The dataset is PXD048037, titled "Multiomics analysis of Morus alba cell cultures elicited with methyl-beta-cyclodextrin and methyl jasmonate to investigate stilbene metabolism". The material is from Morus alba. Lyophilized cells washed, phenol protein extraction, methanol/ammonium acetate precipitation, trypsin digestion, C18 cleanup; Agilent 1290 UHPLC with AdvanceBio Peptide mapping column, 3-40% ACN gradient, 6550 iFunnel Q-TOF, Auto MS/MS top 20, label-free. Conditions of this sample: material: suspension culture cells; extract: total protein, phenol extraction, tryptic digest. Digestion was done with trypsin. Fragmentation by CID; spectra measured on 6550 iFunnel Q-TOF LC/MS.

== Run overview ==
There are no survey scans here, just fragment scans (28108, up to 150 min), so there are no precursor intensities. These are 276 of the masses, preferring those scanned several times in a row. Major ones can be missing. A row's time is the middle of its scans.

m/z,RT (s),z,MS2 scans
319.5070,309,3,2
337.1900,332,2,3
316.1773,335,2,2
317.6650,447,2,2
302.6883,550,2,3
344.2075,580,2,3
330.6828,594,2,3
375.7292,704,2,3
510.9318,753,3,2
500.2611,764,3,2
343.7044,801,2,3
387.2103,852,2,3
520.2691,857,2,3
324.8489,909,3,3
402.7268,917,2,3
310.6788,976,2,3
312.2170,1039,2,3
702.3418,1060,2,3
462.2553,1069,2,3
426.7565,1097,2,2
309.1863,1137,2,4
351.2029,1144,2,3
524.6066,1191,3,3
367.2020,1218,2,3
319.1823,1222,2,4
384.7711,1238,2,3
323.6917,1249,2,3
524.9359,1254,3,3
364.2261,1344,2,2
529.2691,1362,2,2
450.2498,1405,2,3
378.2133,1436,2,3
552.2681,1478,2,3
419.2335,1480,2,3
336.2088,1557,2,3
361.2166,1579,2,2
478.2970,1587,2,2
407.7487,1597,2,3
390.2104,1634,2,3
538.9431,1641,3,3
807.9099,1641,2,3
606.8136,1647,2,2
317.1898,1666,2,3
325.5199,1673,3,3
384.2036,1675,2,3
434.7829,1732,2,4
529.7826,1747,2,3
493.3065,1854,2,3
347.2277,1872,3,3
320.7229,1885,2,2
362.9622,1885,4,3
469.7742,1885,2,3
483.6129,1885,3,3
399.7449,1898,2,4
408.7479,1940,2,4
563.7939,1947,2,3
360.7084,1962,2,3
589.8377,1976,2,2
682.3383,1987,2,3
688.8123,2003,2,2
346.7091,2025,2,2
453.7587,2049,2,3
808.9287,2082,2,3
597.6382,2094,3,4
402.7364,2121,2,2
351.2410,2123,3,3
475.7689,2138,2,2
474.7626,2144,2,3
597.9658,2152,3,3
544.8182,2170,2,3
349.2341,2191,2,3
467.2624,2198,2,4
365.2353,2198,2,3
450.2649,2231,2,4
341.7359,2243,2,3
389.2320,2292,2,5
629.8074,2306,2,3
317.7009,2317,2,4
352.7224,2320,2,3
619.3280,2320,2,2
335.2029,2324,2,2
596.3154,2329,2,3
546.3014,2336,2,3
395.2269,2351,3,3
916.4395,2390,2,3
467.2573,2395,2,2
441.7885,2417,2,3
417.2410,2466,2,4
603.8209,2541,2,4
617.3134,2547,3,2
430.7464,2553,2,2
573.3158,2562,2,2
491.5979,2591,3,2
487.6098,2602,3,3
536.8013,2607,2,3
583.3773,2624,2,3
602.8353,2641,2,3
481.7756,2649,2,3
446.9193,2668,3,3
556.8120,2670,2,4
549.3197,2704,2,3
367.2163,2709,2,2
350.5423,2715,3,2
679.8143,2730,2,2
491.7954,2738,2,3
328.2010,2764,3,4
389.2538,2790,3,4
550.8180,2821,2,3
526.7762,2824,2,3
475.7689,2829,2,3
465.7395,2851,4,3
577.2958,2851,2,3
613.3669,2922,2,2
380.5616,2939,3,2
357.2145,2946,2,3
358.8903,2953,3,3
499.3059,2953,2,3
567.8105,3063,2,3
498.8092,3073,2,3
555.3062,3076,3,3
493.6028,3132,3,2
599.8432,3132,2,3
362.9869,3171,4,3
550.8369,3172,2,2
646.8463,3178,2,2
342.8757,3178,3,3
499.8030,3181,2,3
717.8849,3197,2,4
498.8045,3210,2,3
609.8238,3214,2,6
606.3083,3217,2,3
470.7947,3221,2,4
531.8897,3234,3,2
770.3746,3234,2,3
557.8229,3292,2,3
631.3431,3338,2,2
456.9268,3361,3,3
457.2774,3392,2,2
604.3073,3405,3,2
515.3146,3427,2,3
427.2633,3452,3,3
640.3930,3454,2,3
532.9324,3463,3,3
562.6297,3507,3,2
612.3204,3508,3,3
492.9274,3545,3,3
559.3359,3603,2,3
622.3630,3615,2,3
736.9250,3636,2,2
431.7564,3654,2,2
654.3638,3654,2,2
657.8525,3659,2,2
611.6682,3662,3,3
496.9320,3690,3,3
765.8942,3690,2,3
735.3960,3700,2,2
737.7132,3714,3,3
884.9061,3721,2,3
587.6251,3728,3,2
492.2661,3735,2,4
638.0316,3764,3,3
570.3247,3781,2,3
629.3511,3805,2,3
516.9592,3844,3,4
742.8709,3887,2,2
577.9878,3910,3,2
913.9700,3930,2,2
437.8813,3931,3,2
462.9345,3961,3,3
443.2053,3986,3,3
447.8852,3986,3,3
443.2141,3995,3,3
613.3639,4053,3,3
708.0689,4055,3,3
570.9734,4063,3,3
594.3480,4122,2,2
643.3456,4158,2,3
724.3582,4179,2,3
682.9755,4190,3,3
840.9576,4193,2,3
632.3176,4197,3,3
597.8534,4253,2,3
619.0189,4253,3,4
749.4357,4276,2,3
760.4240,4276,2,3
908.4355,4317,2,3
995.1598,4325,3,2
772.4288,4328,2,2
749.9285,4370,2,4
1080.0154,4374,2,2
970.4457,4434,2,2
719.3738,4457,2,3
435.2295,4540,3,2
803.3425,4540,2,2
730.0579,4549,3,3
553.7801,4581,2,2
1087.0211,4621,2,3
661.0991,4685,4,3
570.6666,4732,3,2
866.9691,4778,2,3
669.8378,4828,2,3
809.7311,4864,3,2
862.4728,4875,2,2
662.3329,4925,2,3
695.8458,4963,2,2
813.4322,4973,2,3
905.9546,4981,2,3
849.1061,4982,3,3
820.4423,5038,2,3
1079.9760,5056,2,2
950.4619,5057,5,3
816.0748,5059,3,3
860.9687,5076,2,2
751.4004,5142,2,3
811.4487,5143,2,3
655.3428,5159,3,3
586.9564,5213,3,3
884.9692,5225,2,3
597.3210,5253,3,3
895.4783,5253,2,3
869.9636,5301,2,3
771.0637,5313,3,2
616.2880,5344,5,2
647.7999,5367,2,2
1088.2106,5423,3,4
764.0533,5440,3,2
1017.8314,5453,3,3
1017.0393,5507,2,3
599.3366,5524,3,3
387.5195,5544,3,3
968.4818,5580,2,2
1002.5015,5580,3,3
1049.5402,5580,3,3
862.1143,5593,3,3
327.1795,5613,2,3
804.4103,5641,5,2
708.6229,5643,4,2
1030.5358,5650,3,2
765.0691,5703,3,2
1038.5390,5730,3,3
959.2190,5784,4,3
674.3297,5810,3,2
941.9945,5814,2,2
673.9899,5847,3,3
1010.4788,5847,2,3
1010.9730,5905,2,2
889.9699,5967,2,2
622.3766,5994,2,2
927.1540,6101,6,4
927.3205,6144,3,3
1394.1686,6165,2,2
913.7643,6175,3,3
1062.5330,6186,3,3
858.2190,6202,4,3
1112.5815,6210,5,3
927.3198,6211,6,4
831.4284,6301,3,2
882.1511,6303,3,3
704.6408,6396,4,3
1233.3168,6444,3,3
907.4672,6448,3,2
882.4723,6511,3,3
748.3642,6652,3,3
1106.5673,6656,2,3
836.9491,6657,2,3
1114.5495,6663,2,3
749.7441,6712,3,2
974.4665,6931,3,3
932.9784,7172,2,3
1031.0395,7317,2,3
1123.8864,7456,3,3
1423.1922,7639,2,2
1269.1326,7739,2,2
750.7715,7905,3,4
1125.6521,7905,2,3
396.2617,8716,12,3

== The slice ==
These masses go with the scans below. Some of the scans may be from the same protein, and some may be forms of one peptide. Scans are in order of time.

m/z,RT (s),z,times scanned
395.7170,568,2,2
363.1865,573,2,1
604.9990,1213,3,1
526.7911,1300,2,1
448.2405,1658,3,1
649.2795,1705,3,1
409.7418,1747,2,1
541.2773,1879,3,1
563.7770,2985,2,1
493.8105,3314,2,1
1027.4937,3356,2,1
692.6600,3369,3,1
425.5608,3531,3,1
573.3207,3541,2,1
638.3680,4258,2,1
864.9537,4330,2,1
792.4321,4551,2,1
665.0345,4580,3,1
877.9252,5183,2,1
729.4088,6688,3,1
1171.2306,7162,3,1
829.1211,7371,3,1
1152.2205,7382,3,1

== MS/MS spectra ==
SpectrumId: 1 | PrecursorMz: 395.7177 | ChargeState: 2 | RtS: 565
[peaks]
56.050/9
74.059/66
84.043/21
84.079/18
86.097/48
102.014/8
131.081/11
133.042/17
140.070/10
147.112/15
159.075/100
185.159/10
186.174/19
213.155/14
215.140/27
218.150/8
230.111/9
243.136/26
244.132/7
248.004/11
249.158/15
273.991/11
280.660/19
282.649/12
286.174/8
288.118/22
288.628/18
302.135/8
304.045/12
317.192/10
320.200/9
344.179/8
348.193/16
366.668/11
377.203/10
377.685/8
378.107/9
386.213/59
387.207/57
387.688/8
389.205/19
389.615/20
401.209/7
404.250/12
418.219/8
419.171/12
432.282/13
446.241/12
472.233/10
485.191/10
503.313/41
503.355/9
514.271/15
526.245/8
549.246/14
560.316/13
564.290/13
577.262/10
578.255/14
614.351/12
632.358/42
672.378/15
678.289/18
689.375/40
Proposed peptide: TGEALTAK (confident, 99%)
Source protein: Polyadenylate-binding protein RBP45 (L484_017833, W9QQ20, Morus notabilis)
Fragment matches:
a1 74.06
immonium E-H2O 84.04
immonium K-NH3 84.08
immonium L/I 86.10
a2 131.08
y1 147.11
b2 159.08
int(LT) 215.14
y2 218.15
int(ALT) 286.17
b3 288.12
precursor-NH3++ 387.21
y4 432.28
b5 472.23
y5 503.31
y6-H2O 614.35
y6 632.36
y7 689.38

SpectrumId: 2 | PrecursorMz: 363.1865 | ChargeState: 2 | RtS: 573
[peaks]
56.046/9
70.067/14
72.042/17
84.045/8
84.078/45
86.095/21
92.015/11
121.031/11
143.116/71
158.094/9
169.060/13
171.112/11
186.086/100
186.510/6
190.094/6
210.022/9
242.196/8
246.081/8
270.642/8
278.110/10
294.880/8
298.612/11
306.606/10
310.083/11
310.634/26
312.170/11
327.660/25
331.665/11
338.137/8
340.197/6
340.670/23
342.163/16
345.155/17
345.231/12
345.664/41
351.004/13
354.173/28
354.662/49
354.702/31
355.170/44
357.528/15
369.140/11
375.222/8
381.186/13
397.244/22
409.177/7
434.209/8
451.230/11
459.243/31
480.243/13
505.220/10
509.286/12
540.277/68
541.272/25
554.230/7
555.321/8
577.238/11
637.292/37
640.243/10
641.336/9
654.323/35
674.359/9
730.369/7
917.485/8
Proposed peptide: ANAEHAL (leaning, 70%)
Source protein: Polyadenylate-binding protein RBP45 (L484_017833, W9QQ20, Morus notabilis), if the peptide is right
Fragment matches:
immonium E-H2O 84.05
immonium L/I 86.10
a2 158.09
b2-NH3 169.06
b2 186.09
y5++ 270.64
y6++ 327.66
y3 340.20
precursor-H2O++ 354.17
b4-NH3 369.14
y4-H2O 451.23
b5-H2O 505.22
y5 540.28
b6-NH3 577.24
y6-NH3 637.29
y6 654.32

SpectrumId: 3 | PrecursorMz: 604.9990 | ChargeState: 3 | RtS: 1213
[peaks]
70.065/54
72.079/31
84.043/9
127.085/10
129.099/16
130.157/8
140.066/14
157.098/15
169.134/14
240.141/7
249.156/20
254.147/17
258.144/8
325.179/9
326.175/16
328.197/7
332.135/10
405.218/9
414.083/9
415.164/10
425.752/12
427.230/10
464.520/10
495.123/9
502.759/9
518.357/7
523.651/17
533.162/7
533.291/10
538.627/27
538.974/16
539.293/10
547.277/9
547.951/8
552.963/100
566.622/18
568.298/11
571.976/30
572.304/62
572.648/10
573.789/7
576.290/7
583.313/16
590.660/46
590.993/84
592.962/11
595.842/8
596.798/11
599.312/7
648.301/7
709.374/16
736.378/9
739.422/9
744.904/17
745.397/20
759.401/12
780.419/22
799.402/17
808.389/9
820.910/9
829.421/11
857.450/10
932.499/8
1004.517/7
Proposed peptide: VGPAANK[+43.0058]KPVGGQQYQK (doubtful, 25%); alternatively VGPAANKK[+43.0058]PVGGQQYQK (doubtful, 10%)
Positional isomers that this scan does not fully resolve.
Source protein: Polyadenylate-binding protein RBP45 (L484_017833, W9QQ20, Morus notabilis), if the peptide is right
Fragment matches, taking the likeliest candidate:
immonium P 70.07
immonium V 72.08
immonium Q-NH3 84.04
a2 129.10
b2 157.10
b3 254.15
y2-NH3 258.14
b4 325.18
y9++ 502.76
y15+++ 552.96
precursor-NH3+++ 599.31
y12++ 709.37
y13-NH3++ 736.38
y13++ 744.90
y14++ 780.42
y7 808.39
y16++ 857.45
y9 1004.52

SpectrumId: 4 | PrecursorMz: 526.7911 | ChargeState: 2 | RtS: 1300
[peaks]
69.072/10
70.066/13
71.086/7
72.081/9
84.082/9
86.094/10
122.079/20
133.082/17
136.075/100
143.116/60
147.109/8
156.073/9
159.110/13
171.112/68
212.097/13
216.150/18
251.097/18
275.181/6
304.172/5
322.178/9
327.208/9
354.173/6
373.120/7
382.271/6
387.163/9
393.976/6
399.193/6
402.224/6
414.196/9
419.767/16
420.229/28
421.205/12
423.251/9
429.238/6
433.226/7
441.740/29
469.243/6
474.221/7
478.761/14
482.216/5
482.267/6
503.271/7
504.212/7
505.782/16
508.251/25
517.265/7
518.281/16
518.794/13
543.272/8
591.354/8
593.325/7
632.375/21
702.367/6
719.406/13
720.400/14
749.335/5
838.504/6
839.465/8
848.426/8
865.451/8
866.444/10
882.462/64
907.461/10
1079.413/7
Proposed peptide: none found

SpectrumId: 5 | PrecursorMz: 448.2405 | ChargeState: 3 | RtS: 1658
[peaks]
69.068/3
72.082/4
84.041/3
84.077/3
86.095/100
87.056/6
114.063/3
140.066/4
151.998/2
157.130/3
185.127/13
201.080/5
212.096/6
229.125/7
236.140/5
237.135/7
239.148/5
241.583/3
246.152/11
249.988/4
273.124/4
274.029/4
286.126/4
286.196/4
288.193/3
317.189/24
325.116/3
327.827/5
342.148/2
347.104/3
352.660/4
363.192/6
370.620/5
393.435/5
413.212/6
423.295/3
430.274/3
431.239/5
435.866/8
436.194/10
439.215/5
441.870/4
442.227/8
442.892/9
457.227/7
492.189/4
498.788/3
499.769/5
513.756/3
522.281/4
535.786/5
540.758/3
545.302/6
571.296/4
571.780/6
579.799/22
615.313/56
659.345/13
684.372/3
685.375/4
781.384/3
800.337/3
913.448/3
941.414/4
Proposed peptide: IADRVENDLAAR (confident, 99%)
Source protein: C2 domain-containing protein (L484_026371, W9QXX3, Morus notabilis)
Fragment matches:
immonium V 72.08
immonium L/I 86.10
immonium N 87.06
b2 185.13
y2-NH3 229.13
y2 246.15
y3 317.19
y4 430.27
b8++ 457.23
b9++ 513.76
y9++ 522.28
y5 545.30
y10++ 579.80
y11++ 615.31
y6 659.35
b6 684.37
b7-NH3 781.38
b8 913.45

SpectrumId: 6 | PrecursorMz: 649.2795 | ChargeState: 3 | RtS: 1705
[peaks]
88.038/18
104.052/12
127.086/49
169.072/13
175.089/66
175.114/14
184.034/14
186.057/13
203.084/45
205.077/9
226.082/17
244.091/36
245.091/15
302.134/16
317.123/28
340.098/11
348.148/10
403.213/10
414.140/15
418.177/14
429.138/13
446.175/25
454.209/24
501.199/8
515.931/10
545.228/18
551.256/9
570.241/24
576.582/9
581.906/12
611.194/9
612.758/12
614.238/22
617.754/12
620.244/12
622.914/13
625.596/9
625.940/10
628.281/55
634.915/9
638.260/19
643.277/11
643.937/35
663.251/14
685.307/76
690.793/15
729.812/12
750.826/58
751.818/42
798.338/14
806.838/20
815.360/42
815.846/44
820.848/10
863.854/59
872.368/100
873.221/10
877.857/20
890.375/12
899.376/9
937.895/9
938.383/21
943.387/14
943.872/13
Proposed peptide: AMNEMNGQYC[+57.0215]STRPMR (confident, 99%)
Source protein: Polyadenylate-binding protein RBP45 (L484_017833, W9QQ20, Morus notabilis)
Fragment matches:
immonium M 104.05
a2 175.09
b2 203.08
int(NE-H2O) 226.08
int(NE) 244.09
b3 317.12
y3 403.21
a4 418.18
b4-NH3 429.14
b4 446.18
y7++ 454.21
y15+++ 625.60
y10++ 628.28
precursor-H2O+++ 643.28
y11++ 685.31
y12++ 750.83
y13-NH3++ 806.84
y13++ 815.36
b14++ 820.85
y14-NH3++ 863.85
y14++ 872.37
b15-NH3++ 877.86
y15++ 937.90

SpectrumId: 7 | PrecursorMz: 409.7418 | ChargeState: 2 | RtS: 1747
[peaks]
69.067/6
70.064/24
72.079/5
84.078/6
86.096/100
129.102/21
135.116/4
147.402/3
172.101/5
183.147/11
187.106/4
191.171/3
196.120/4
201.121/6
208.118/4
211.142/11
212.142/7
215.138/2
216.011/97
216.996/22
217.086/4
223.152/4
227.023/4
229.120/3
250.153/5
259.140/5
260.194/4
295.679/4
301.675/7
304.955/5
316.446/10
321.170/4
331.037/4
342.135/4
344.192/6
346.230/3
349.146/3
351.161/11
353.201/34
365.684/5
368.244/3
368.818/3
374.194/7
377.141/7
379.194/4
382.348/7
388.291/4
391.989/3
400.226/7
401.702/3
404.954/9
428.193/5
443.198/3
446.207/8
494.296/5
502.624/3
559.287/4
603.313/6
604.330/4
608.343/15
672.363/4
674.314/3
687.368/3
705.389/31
Proposed peptide: IPNAYIK (fairly confident, 95%)
Source protein: a variant or close relative of Ribulose bisphosphate carboxylase large chain (rbcL, P28431, Morus alba)
Fragment matches:
immonium P 70.06
immonium L/I 86.10
y1-H2O 129.10
a2 183.15
b2 211.14
y2 260.19
int(NAY) 349.15
y6++ 353.20
b4-NH3 379.19
y4 494.30
b5 559.29
y5 608.34
b6 672.36
y6 705.39

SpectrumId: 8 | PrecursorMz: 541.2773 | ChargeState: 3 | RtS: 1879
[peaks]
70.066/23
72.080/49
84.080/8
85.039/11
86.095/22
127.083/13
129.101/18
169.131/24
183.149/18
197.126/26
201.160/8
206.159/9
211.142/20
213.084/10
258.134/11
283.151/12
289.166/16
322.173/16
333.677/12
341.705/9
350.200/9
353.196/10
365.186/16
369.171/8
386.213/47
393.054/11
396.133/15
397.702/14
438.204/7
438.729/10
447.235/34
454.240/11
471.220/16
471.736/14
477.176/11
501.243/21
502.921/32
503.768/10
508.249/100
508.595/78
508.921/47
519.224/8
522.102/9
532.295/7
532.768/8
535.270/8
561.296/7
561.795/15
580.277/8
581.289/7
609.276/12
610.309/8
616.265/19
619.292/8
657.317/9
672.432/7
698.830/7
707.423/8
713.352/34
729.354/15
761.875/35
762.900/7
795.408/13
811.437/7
Proposed peptide: VPLKDQPDLDDPNR (confident, 99%)
Source protein: C2 domain-containing protein (L484_026371, W9QXX3, Morus notabilis)
Fragment matches:
immonium P 70.07
immonium V 72.08
immonium K-NH3 84.08
immonium L/I 86.10
a2 169.13
b2 197.13
b4-NH3++ 211.14
y2 289.17
y6++ 365.19
y3 386.21
b8-NH3++ 438.73
b8++ 447.24
y8++ 471.22
y4 501.24
precursor-H2O+++ 535.27
b10++ 561.30
y5 616.27
y12++ 713.35
y6 729.35
y13++ 761.88

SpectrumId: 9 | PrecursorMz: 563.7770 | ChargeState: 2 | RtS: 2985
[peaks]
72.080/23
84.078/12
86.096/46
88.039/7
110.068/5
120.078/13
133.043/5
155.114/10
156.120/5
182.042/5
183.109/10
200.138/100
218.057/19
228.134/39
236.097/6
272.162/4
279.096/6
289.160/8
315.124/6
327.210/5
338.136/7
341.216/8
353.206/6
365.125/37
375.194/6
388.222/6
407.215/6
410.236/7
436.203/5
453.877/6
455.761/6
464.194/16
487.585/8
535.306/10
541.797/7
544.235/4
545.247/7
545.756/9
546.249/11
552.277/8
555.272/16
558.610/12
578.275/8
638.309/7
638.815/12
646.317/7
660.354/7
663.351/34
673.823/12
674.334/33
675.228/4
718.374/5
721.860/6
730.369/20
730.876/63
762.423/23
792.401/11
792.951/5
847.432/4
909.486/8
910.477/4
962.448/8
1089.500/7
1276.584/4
Proposed peptide: C[+57.0215]GFVQFVNR (confident, 99%)
Source protein: Polyadenylate-binding protein RBP45 (L484_017833, W9QQ20, Morus notabilis)
Fragment matches:
immonium V 72.08
immonium F 120.08
a1 133.04
b2 218.06
y2 289.16
b3 365.13
y3 388.22
b4 464.19
y5-NH3 646.32
y5 663.35
y6 762.42
y7 909.49

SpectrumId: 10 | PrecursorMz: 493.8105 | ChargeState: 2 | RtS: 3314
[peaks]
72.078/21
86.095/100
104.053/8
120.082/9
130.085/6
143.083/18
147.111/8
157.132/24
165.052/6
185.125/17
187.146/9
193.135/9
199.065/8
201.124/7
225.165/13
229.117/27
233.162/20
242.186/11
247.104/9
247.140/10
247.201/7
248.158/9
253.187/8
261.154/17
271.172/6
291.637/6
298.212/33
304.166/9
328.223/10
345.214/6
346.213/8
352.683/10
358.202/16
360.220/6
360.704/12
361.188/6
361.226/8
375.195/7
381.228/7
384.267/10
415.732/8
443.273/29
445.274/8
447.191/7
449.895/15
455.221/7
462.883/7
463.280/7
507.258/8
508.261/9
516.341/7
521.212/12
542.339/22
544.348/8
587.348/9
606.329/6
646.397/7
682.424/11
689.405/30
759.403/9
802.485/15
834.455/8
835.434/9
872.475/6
Proposed peptide: AILFVPK[+43.0058]R (fairly confident, 90%)
Source protein: Heat shock cognate protein 80 (L484_020213, W9RXY8, Morus notabilis)
Fragment matches:
immonium V 72.08
immonium L/I 86.10
immonium F 120.08
a2 157.13
b2 185.13
b3 298.21
y5++ 345.21
y2 346.21
y3 443.27
b4 445.27
y4 542.34
b5 544.35
y5 689.41
y6 802.49

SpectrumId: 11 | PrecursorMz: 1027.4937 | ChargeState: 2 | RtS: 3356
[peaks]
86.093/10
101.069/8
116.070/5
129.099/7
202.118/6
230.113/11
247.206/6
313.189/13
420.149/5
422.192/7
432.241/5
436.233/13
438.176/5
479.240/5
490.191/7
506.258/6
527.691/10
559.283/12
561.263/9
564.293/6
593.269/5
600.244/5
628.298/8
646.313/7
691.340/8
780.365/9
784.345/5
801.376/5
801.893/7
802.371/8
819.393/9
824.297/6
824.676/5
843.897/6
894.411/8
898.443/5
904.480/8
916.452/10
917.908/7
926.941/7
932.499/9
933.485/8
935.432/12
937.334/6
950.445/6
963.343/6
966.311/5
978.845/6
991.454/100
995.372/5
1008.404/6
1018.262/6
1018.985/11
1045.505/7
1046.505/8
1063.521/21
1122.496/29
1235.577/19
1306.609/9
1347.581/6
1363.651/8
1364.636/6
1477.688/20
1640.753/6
Proposed peptide: ALQTYNGALMPNTDQNFR (confident, 99%)
Source protein: Polyadenylate-binding protein RBP45 (L484_017833, W9QQ20, Morus notabilis)
Fragment matches:
int(QT-CO) 202.12
int(QT) 230.11
b3 313.19
y3 436.23
b5-H2O 559.28
y4 564.29
b6 691.34
y6 780.37
b8-H2O 801.38
b8-NH3 802.37
b8 819.39
y7 894.41
b9 932.50
y16++ 935.43
y8 991.45
precursor-NH3++ 1018.99
b10-H2O 1045.51
b10-NH3 1046.51
b10 1063.52
y9 1122.50
y10 1235.58
y11 1306.61
y12 1363.65
y13 1477.69
y14 1640.75

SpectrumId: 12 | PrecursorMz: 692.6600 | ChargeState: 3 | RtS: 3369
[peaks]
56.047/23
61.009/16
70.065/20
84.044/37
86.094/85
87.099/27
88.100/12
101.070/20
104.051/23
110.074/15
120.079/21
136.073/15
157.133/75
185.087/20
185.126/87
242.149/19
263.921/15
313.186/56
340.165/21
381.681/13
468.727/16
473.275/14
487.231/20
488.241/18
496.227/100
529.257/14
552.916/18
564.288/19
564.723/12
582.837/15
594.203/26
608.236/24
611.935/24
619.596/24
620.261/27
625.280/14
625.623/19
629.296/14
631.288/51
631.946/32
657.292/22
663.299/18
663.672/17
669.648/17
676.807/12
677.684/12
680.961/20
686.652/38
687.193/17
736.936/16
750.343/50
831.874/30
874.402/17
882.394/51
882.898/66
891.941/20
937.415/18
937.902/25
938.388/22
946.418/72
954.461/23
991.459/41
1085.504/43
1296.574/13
Proposed peptide: unidentified

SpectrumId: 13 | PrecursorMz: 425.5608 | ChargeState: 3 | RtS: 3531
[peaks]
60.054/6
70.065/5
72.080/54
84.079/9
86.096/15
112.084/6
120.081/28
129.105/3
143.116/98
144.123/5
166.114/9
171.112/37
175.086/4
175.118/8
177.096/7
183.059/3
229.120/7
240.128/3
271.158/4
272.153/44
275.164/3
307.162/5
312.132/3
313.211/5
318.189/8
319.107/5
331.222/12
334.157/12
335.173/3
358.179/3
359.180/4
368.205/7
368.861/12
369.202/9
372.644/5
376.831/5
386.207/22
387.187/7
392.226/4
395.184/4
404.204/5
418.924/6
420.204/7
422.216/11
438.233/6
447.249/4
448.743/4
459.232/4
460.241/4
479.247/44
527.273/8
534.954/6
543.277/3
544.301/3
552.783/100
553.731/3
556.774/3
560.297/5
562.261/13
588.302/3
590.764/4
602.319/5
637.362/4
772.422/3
Proposed peptide: AVFWLDPDRR (confident, 99%)
Source protein: C2 domain-containing protein (L484_026371, W9QXX3, Morus notabilis)
Fragment matches:
immonium P 70.07
immonium V 72.08
immonium L/I 86.10
immonium F 120.08
a2 143.12
y2++ 166.11
b2 171.11
y1 175.12
int(LD) 229.12
y4++ 272.15
y2-H2O 313.21
y2 331.22
int(FW) 334.16
y6++ 386.21
y7++ 479.25
y8++ 552.78
int(FWLD) 562.26
y9++ 602.32

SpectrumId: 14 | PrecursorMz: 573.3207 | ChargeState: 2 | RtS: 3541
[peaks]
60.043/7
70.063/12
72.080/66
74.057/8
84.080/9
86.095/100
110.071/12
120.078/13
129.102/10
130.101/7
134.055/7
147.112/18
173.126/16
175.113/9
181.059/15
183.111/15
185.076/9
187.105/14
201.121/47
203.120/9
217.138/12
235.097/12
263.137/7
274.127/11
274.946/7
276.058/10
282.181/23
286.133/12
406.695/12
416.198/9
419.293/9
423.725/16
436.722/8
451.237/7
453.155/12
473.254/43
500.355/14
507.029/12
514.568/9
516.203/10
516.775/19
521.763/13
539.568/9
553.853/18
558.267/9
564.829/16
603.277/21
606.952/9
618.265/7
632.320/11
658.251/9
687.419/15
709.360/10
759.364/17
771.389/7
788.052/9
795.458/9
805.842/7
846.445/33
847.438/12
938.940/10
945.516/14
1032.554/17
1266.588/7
Proposed peptide: ISVC[+57.0215]DALIVR (confident, 98%)
Source protein: D-3-phosphoglycerate dehydrogenase (L484_004985, W9S6H0, Morus notabilis)
Fragment matches:
immonium S 60.04
immonium V 72.08
immonium L/I 86.10
a2 173.13
b2-H2O 183.11
int(SV) 187.11
b2 201.12
b3-H2O 282.18
y7++ 423.73
y8++ 473.25
y4 500.36
y9++ 516.78
b7 759.36
y7 846.45
y8 945.52
y9 1032.55

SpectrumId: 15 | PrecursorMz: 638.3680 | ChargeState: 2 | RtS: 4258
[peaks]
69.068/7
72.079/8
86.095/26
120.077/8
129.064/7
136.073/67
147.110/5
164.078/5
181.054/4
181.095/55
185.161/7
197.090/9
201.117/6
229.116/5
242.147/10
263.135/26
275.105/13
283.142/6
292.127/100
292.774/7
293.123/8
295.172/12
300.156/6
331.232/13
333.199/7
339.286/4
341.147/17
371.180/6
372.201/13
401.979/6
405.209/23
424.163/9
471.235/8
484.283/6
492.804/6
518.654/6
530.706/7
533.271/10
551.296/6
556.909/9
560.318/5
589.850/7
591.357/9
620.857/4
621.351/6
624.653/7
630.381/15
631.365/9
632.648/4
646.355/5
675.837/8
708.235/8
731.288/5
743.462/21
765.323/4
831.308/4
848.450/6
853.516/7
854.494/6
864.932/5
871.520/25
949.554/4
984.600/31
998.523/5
Proposed peptide: YQIQIAIDALK (confident, 99%)
Source protein: VWFA domain-containing protein (L484_023908, W9R5A0, Morus notabilis)
Fragment matches:
immonium L/I 86.10
immonium Y 136.07
y1 147.11
int(ID) 229.12
int(QI) 242.15
b2-NH3 275.11
b2 292.13
y3 331.23
b3 405.21
y9++ 492.80
b4 533.27
y6 630.38
b5 646.36
y7 743.46
y8-H2O 853.52
y8-NH3 854.49
y8 871.52
y9 984.60
b9-H2O 998.52

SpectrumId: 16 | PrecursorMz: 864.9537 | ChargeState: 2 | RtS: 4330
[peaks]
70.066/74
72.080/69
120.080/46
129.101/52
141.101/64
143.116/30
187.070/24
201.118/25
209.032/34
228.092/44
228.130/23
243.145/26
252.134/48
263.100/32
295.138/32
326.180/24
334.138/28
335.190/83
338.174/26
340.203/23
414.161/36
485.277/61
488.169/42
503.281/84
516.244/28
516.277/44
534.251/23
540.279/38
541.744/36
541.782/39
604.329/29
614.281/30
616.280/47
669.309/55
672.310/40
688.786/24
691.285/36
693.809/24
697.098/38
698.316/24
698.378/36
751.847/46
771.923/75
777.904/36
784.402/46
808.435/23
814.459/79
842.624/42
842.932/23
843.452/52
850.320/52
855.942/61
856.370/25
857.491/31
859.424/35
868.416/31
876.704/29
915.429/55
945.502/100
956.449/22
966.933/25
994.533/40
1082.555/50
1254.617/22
Proposed peptide: ADFISLHMPLTPATSK (confident, 99%)
Source protein: D-3-phosphoglycerate dehydrogenase (L484_004985, W9S6H0, Morus notabilis)
Fragment matches:
immonium P 70.07
immonium F 120.08
y1-H2O 129.10
b2 187.07
b3 334.14
y3 335.19
y5 503.28
b5-H2O 516.24
b5 534.25
y10++ 541.78
y6 604.33
y13++ 698.38
y14++ 771.92
b7 784.40
y8 814.46
precursor-H2O++ 855.94
b8 915.43
y9 945.50
y10 1082.56

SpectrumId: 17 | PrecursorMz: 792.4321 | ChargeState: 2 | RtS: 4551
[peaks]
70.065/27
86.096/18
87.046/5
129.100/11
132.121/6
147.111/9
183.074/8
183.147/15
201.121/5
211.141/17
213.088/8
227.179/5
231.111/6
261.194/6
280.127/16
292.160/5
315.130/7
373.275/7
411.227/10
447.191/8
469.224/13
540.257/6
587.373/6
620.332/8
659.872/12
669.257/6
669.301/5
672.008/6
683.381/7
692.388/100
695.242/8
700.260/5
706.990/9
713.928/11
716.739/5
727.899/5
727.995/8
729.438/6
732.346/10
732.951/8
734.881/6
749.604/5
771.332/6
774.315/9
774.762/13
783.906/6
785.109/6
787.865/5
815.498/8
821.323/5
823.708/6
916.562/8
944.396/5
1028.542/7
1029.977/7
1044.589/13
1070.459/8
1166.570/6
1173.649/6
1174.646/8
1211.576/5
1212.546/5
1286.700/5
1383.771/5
Proposed peptide: EAPLEETNLDVLLK (confident, 99%)
Source protein: VWFA domain-containing protein (L484_023908, W9R5A0, Morus notabilis)
Fragment matches:
immonium P 70.07
immonium L/I 86.10
y1 147.11
b2-H2O 183.07
int(PL-CO) 183.15
int(PL) 211.14
b3-H2O 280.13
y3 373.28
b4 411.23
int(PLEE) 469.22
b5 540.26
y5 587.37
b6 669.30
y12-H2O++ 683.38
y12++ 692.39
y13++ 727.90
precursor-NH3++ 783.91
y9 1044.59
y10 1173.65
y10 M+1 1174.65
b11 1211.58
y11 1286.70
y12 1383.77

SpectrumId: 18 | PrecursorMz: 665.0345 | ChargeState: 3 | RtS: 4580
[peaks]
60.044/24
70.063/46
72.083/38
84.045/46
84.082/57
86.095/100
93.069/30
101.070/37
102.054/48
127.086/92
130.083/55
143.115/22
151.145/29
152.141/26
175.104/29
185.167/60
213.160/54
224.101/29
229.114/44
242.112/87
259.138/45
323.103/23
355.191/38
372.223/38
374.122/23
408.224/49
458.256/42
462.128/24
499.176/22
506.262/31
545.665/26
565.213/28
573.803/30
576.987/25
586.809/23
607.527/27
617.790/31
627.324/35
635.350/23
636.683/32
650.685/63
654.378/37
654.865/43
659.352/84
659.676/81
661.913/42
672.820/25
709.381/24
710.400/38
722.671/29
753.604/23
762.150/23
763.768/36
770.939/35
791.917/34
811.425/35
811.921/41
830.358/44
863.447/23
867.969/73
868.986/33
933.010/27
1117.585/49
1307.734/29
Proposed peptide: unidentified

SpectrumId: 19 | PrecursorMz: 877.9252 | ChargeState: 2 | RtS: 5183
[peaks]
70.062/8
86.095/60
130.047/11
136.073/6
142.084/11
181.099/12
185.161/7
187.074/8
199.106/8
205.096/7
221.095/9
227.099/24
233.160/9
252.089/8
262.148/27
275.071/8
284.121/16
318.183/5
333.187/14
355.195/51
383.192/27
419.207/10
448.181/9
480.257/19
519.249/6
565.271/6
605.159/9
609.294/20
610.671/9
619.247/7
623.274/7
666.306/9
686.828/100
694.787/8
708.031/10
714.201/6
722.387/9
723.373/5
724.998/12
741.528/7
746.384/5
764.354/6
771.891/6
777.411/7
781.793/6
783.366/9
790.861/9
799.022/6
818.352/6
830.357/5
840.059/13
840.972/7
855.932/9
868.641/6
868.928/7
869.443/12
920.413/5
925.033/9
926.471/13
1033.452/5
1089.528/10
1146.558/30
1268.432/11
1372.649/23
Proposed peptide: [-17.0265]-QTGLPEGYGFIEFASR (confident, 99%)
Source protein: Polyadenylate-binding protein RBP45 (L484_017833, W9QQ20, Morus notabilis)
Fragment matches:
immonium L/I 86.10
immonium Y 136.07
int(GF) 205.10
y2 262.15
int(PEG) 284.12
int(GFI) 318.18
y3 333.19
a4 355.20
b4 383.19
y4 480.26
y10-NH3++ 565.27
b6 609.29
b7 666.31
y12++ 686.83
y6 722.39
y14++ 771.89
precursor-H2O++ 868.93
y7 869.44
y8 926.47
b10 1033.45
y9 1089.53
b11 1146.56
y12 1372.65

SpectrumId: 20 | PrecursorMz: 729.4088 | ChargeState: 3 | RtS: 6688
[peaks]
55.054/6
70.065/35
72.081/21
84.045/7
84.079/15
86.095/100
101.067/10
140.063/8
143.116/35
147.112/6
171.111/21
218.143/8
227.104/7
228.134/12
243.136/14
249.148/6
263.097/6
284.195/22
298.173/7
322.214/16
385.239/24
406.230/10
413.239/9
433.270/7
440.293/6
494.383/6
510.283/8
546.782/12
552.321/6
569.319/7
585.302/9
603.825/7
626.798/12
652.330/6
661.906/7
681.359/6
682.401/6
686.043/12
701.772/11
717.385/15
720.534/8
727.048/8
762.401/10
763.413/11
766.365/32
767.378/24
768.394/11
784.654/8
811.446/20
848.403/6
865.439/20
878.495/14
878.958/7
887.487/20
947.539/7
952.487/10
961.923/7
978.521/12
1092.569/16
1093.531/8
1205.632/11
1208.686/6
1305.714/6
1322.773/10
Proposed peptide: GIIEPISASIINLVNADFTAK (confident, 99%)
Source protein: D-3-phosphoglycerate dehydrogenase (L484_004985, W9S6H0, Morus notabilis)
Fragment matches:
immonium P 70.07
immonium V 72.08
immonium E-H2O 84.05
immonium K-NH3 84.08
immonium L/I 86.10
y2-NH3++ 101.07
a2 143.12
y1 147.11
b2 171.11
int(EP) 227.10
int(IN) 228.13
b3 284.20
int(PIS) 298.17
b4 413.24
b5 510.28
y10++ 546.78
y6 652.33
y7 766.37
y8-NH3 848.40
y8 865.44
y17-H2O++ 878.50
y17++ 887.49
y9 978.52
y10 1092.57
y11 1205.63
b12 1208.69

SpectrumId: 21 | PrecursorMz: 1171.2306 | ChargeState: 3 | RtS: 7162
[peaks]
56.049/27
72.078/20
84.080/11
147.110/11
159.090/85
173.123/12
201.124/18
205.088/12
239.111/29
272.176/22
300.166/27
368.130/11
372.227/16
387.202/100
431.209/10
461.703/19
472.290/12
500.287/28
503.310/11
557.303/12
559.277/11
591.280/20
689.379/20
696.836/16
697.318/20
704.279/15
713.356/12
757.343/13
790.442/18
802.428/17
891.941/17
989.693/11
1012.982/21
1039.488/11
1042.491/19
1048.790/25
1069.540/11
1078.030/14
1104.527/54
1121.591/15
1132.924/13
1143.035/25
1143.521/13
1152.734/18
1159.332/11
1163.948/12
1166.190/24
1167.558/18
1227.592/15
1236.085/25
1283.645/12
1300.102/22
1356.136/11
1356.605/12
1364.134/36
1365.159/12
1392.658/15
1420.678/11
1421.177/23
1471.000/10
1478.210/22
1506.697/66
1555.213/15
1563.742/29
Relative to scan 1, the neutral mass is about 2721.25 Da heavier. The peaks in common include that scan's y1, y5 and y7.
Proposed peptide: SLWIGDLQQWMEENYLISC[+57.0215]FAHTGEALTAK (confident, 99%)
Source protein: Polyadenylate-binding protein RBP45 (L484_017833, W9QQ20, Morus notabilis)
Fragment matches:
immonium K-NH3 84.08
y1 147.11
immonium W 159.09
b2 201.12
b3 387.20
a4 472.29
b4 500.29
y5 503.31
b5 557.30
y7 689.38
y13++ 696.84
y8 790.44
y18++ 1012.98
y27+++ 1042.49
y28+++ 1104.53
y20++ 1143.04
b10 1227.59
y21++ 1236.09
y22++ 1300.10
y23++ 1364.13
y13 1392.66
y24++ 1420.68
y24++ M+1 1421.18
y25++ 1478.21
y26++ 1506.70

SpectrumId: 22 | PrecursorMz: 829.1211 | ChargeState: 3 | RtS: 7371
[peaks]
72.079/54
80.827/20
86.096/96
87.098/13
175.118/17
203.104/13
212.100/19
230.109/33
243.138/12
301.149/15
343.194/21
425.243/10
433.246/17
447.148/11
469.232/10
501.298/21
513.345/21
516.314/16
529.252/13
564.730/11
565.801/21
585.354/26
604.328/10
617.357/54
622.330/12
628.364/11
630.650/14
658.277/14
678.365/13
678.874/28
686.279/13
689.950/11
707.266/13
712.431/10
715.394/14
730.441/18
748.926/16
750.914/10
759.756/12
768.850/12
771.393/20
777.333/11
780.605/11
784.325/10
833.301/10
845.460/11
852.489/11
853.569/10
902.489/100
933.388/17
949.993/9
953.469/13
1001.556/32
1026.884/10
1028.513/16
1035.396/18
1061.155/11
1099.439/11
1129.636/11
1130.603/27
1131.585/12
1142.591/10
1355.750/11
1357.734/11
Proposed peptide: ASAIADEISGLTLLEVGDLTEVLR (confident, 99%)
Source protein: 54S ribosomal protein L12 (L484_013249, W9SSN7, Morus notabilis)
Fragment matches:
immonium V 72.08
immonium L/I 86.10
immonium L/I M+1 87.10
y1 175.12
b3-H2O 212.10
b3 230.11
b4 343.19
y4 516.31
b6 529.25
y10++ 565.80
y5 617.36
y12++ 678.87
y6-H2O 712.43
y6 730.44
b8 771.39
y7 845.46
y8 902.49
y9 1001.56
b11 1028.51
y10 1130.60
b14 1355.75

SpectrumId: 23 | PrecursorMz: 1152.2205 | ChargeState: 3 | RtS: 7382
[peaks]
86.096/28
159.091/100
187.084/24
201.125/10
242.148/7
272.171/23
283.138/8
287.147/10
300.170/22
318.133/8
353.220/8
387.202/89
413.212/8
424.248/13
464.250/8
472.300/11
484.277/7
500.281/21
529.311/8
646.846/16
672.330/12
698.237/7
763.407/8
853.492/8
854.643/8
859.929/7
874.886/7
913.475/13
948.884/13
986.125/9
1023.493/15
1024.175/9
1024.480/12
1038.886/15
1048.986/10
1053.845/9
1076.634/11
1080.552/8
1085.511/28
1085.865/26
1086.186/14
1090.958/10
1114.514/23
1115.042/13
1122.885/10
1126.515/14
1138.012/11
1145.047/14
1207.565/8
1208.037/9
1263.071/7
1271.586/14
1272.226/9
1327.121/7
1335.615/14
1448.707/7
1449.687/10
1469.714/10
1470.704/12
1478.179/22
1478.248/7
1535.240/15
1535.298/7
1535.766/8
Relative to scan 21, the neutral mass is about 57.03 Da lighter. The peaks in common include scan 21's b2, b3 and b4. Shifted by that mass, divided by the ion's charge: that scan's y13 to 1335.62, y20++ to 1114.51, y21++ to 1207.57, y22++ to 1271.59, y25++ to 1449.69.
Proposed peptide: SLWIGDLQQWMEENYLISCFAHTGEALTAK (fairly confident, 90%)
Source protein: Polyadenylate-binding protein RBP45 (L484_017833, W9QQ20, Morus notabilis)
Fragment matches:
immonium L/I 86.10
immonium W 159.09
b2 201.13
int(LQ) 242.15
int(LW) 300.17
b3 387.20
y9++ 464.25
b4 500.28
b6 672.33
b8 913.48
y19++ 1048.99
y28+++ 1085.51
y20++ 1114.51
y21++ 1207.57
y22-NH3++ 1263.07
y22++ 1271.59
y23-NH3++ 1327.12
y13 1335.62
y14 1448.71
y25++ 1449.69
b12-H2O 1469.71
b12-H2O M+1 1470.70
y26++ 1478.18

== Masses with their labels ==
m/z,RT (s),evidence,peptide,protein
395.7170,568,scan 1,TGEALTAK,Polyadenylate-binding protein RBP45 (W9QQ20)
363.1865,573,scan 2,ANAEHAL (uncertain),"Polyadenylate-binding protein RBP45 (W9QQ20), if the peptide is right"
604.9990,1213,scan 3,VGPAANK[+43.0058]KPVGGQQYQK (only a guess),"Polyadenylate-binding protein RBP45 (W9QQ20), if the peptide is right"
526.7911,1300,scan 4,unassigned,-
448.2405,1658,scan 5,IADRVENDLAAR,C2 domain-containing protein (W9QXX3)
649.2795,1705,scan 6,AMNEMNGQYC[+57.0215]STRPMR,Polyadenylate-binding protein RBP45 (W9QQ20)
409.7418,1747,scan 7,IPNAYIK,a variant or close relative of rbcL
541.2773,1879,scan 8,VPLKDQPDLDDPNR,C2 domain-containing protein (W9QXX3)
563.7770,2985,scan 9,C[+57.0215]GFVQFVNR,Polyadenylate-binding protein RBP45 (W9QQ20)
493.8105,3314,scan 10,AILFVPK[+43.0058]R,Heat shock cognate protein 80 (W9RXY8)
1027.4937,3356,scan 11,ALQTYNGALMPNTDQNFR,Polyadenylate-binding protein RBP45 (W9QQ20)
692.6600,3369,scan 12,unassigned,-
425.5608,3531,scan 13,AVFWLDPDRR,C2 domain-containing protein (W9QXX3)
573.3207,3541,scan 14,ISVC[+57.0215]DALIVR,D-3-phosphoglycerate dehydrogenase (W9S6H0)
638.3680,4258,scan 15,YQIQIAIDALK,VWFA domain-containing protein (W9R5A0)
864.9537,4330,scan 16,ADFISLHMPLTPATSK,D-3-phosphoglycerate dehydrogenase (W9S6H0)
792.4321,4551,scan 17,EAPLEETNLDVLLK,VWFA domain-containing protein (W9R5A0)
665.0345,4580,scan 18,unassigned,-
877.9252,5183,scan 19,[-17.0265]-QTGLPEGYGFIEFASR,Polyadenylate-binding protein RBP45 (W9QQ20)
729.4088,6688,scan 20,GIIEPISASIINLVNADFTAK,D-3-phosphoglycerate dehydrogenase (W9S6H0)
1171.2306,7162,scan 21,SLWIGDLQQWMEENYLISC[+57.0215]FAHTGEALTAK,Polyadenylate-binding protein RBP45 (W9QQ20)
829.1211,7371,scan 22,ASAIADEISGLTLLEVGDLTEVLR,54S ribosomal protein L12 (W9SSN7)
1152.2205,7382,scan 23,SLWIGDLQQWMEENYLISCFAHTGEALTAK,Polyadenylate-binding protein RBP45 (W9QQ20)

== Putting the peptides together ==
- Scans 1, 6, 9, 11, 19, 21 and 23: 6 peptides of Polyadenylate-binding protein RBP45 (L484_017833, W9QQ20, Morus notabilis). These scans cover residues 74-103, 109-124, 130-147, 224-239 and 311-319 of its 543 residues. Scans 2 and 3 may belong here too.
- Scans 5, 8 and 13: 3 peptides of C2 domain-containing protein (L484_026371, W9QXX3, Morus notabilis). These scans cover residues 83-92, 146-159 and 322-333 of its 344 residues.
- Scans 14, 16 and 20: 3 peptides of D-3-phosphoglycerate dehydrogenase (L484_004985, W9S6H0, Morus notabilis). These scans cover residues 127-136, 283-298 and 465-485 of its 631 residues.
- Scans 15 and 17: 2 peptides of VWFA domain-containing protein (L484_023908, W9R5A0, Morus notabilis). These scans cover residues 39-52 and 501-511 of its 524 residues.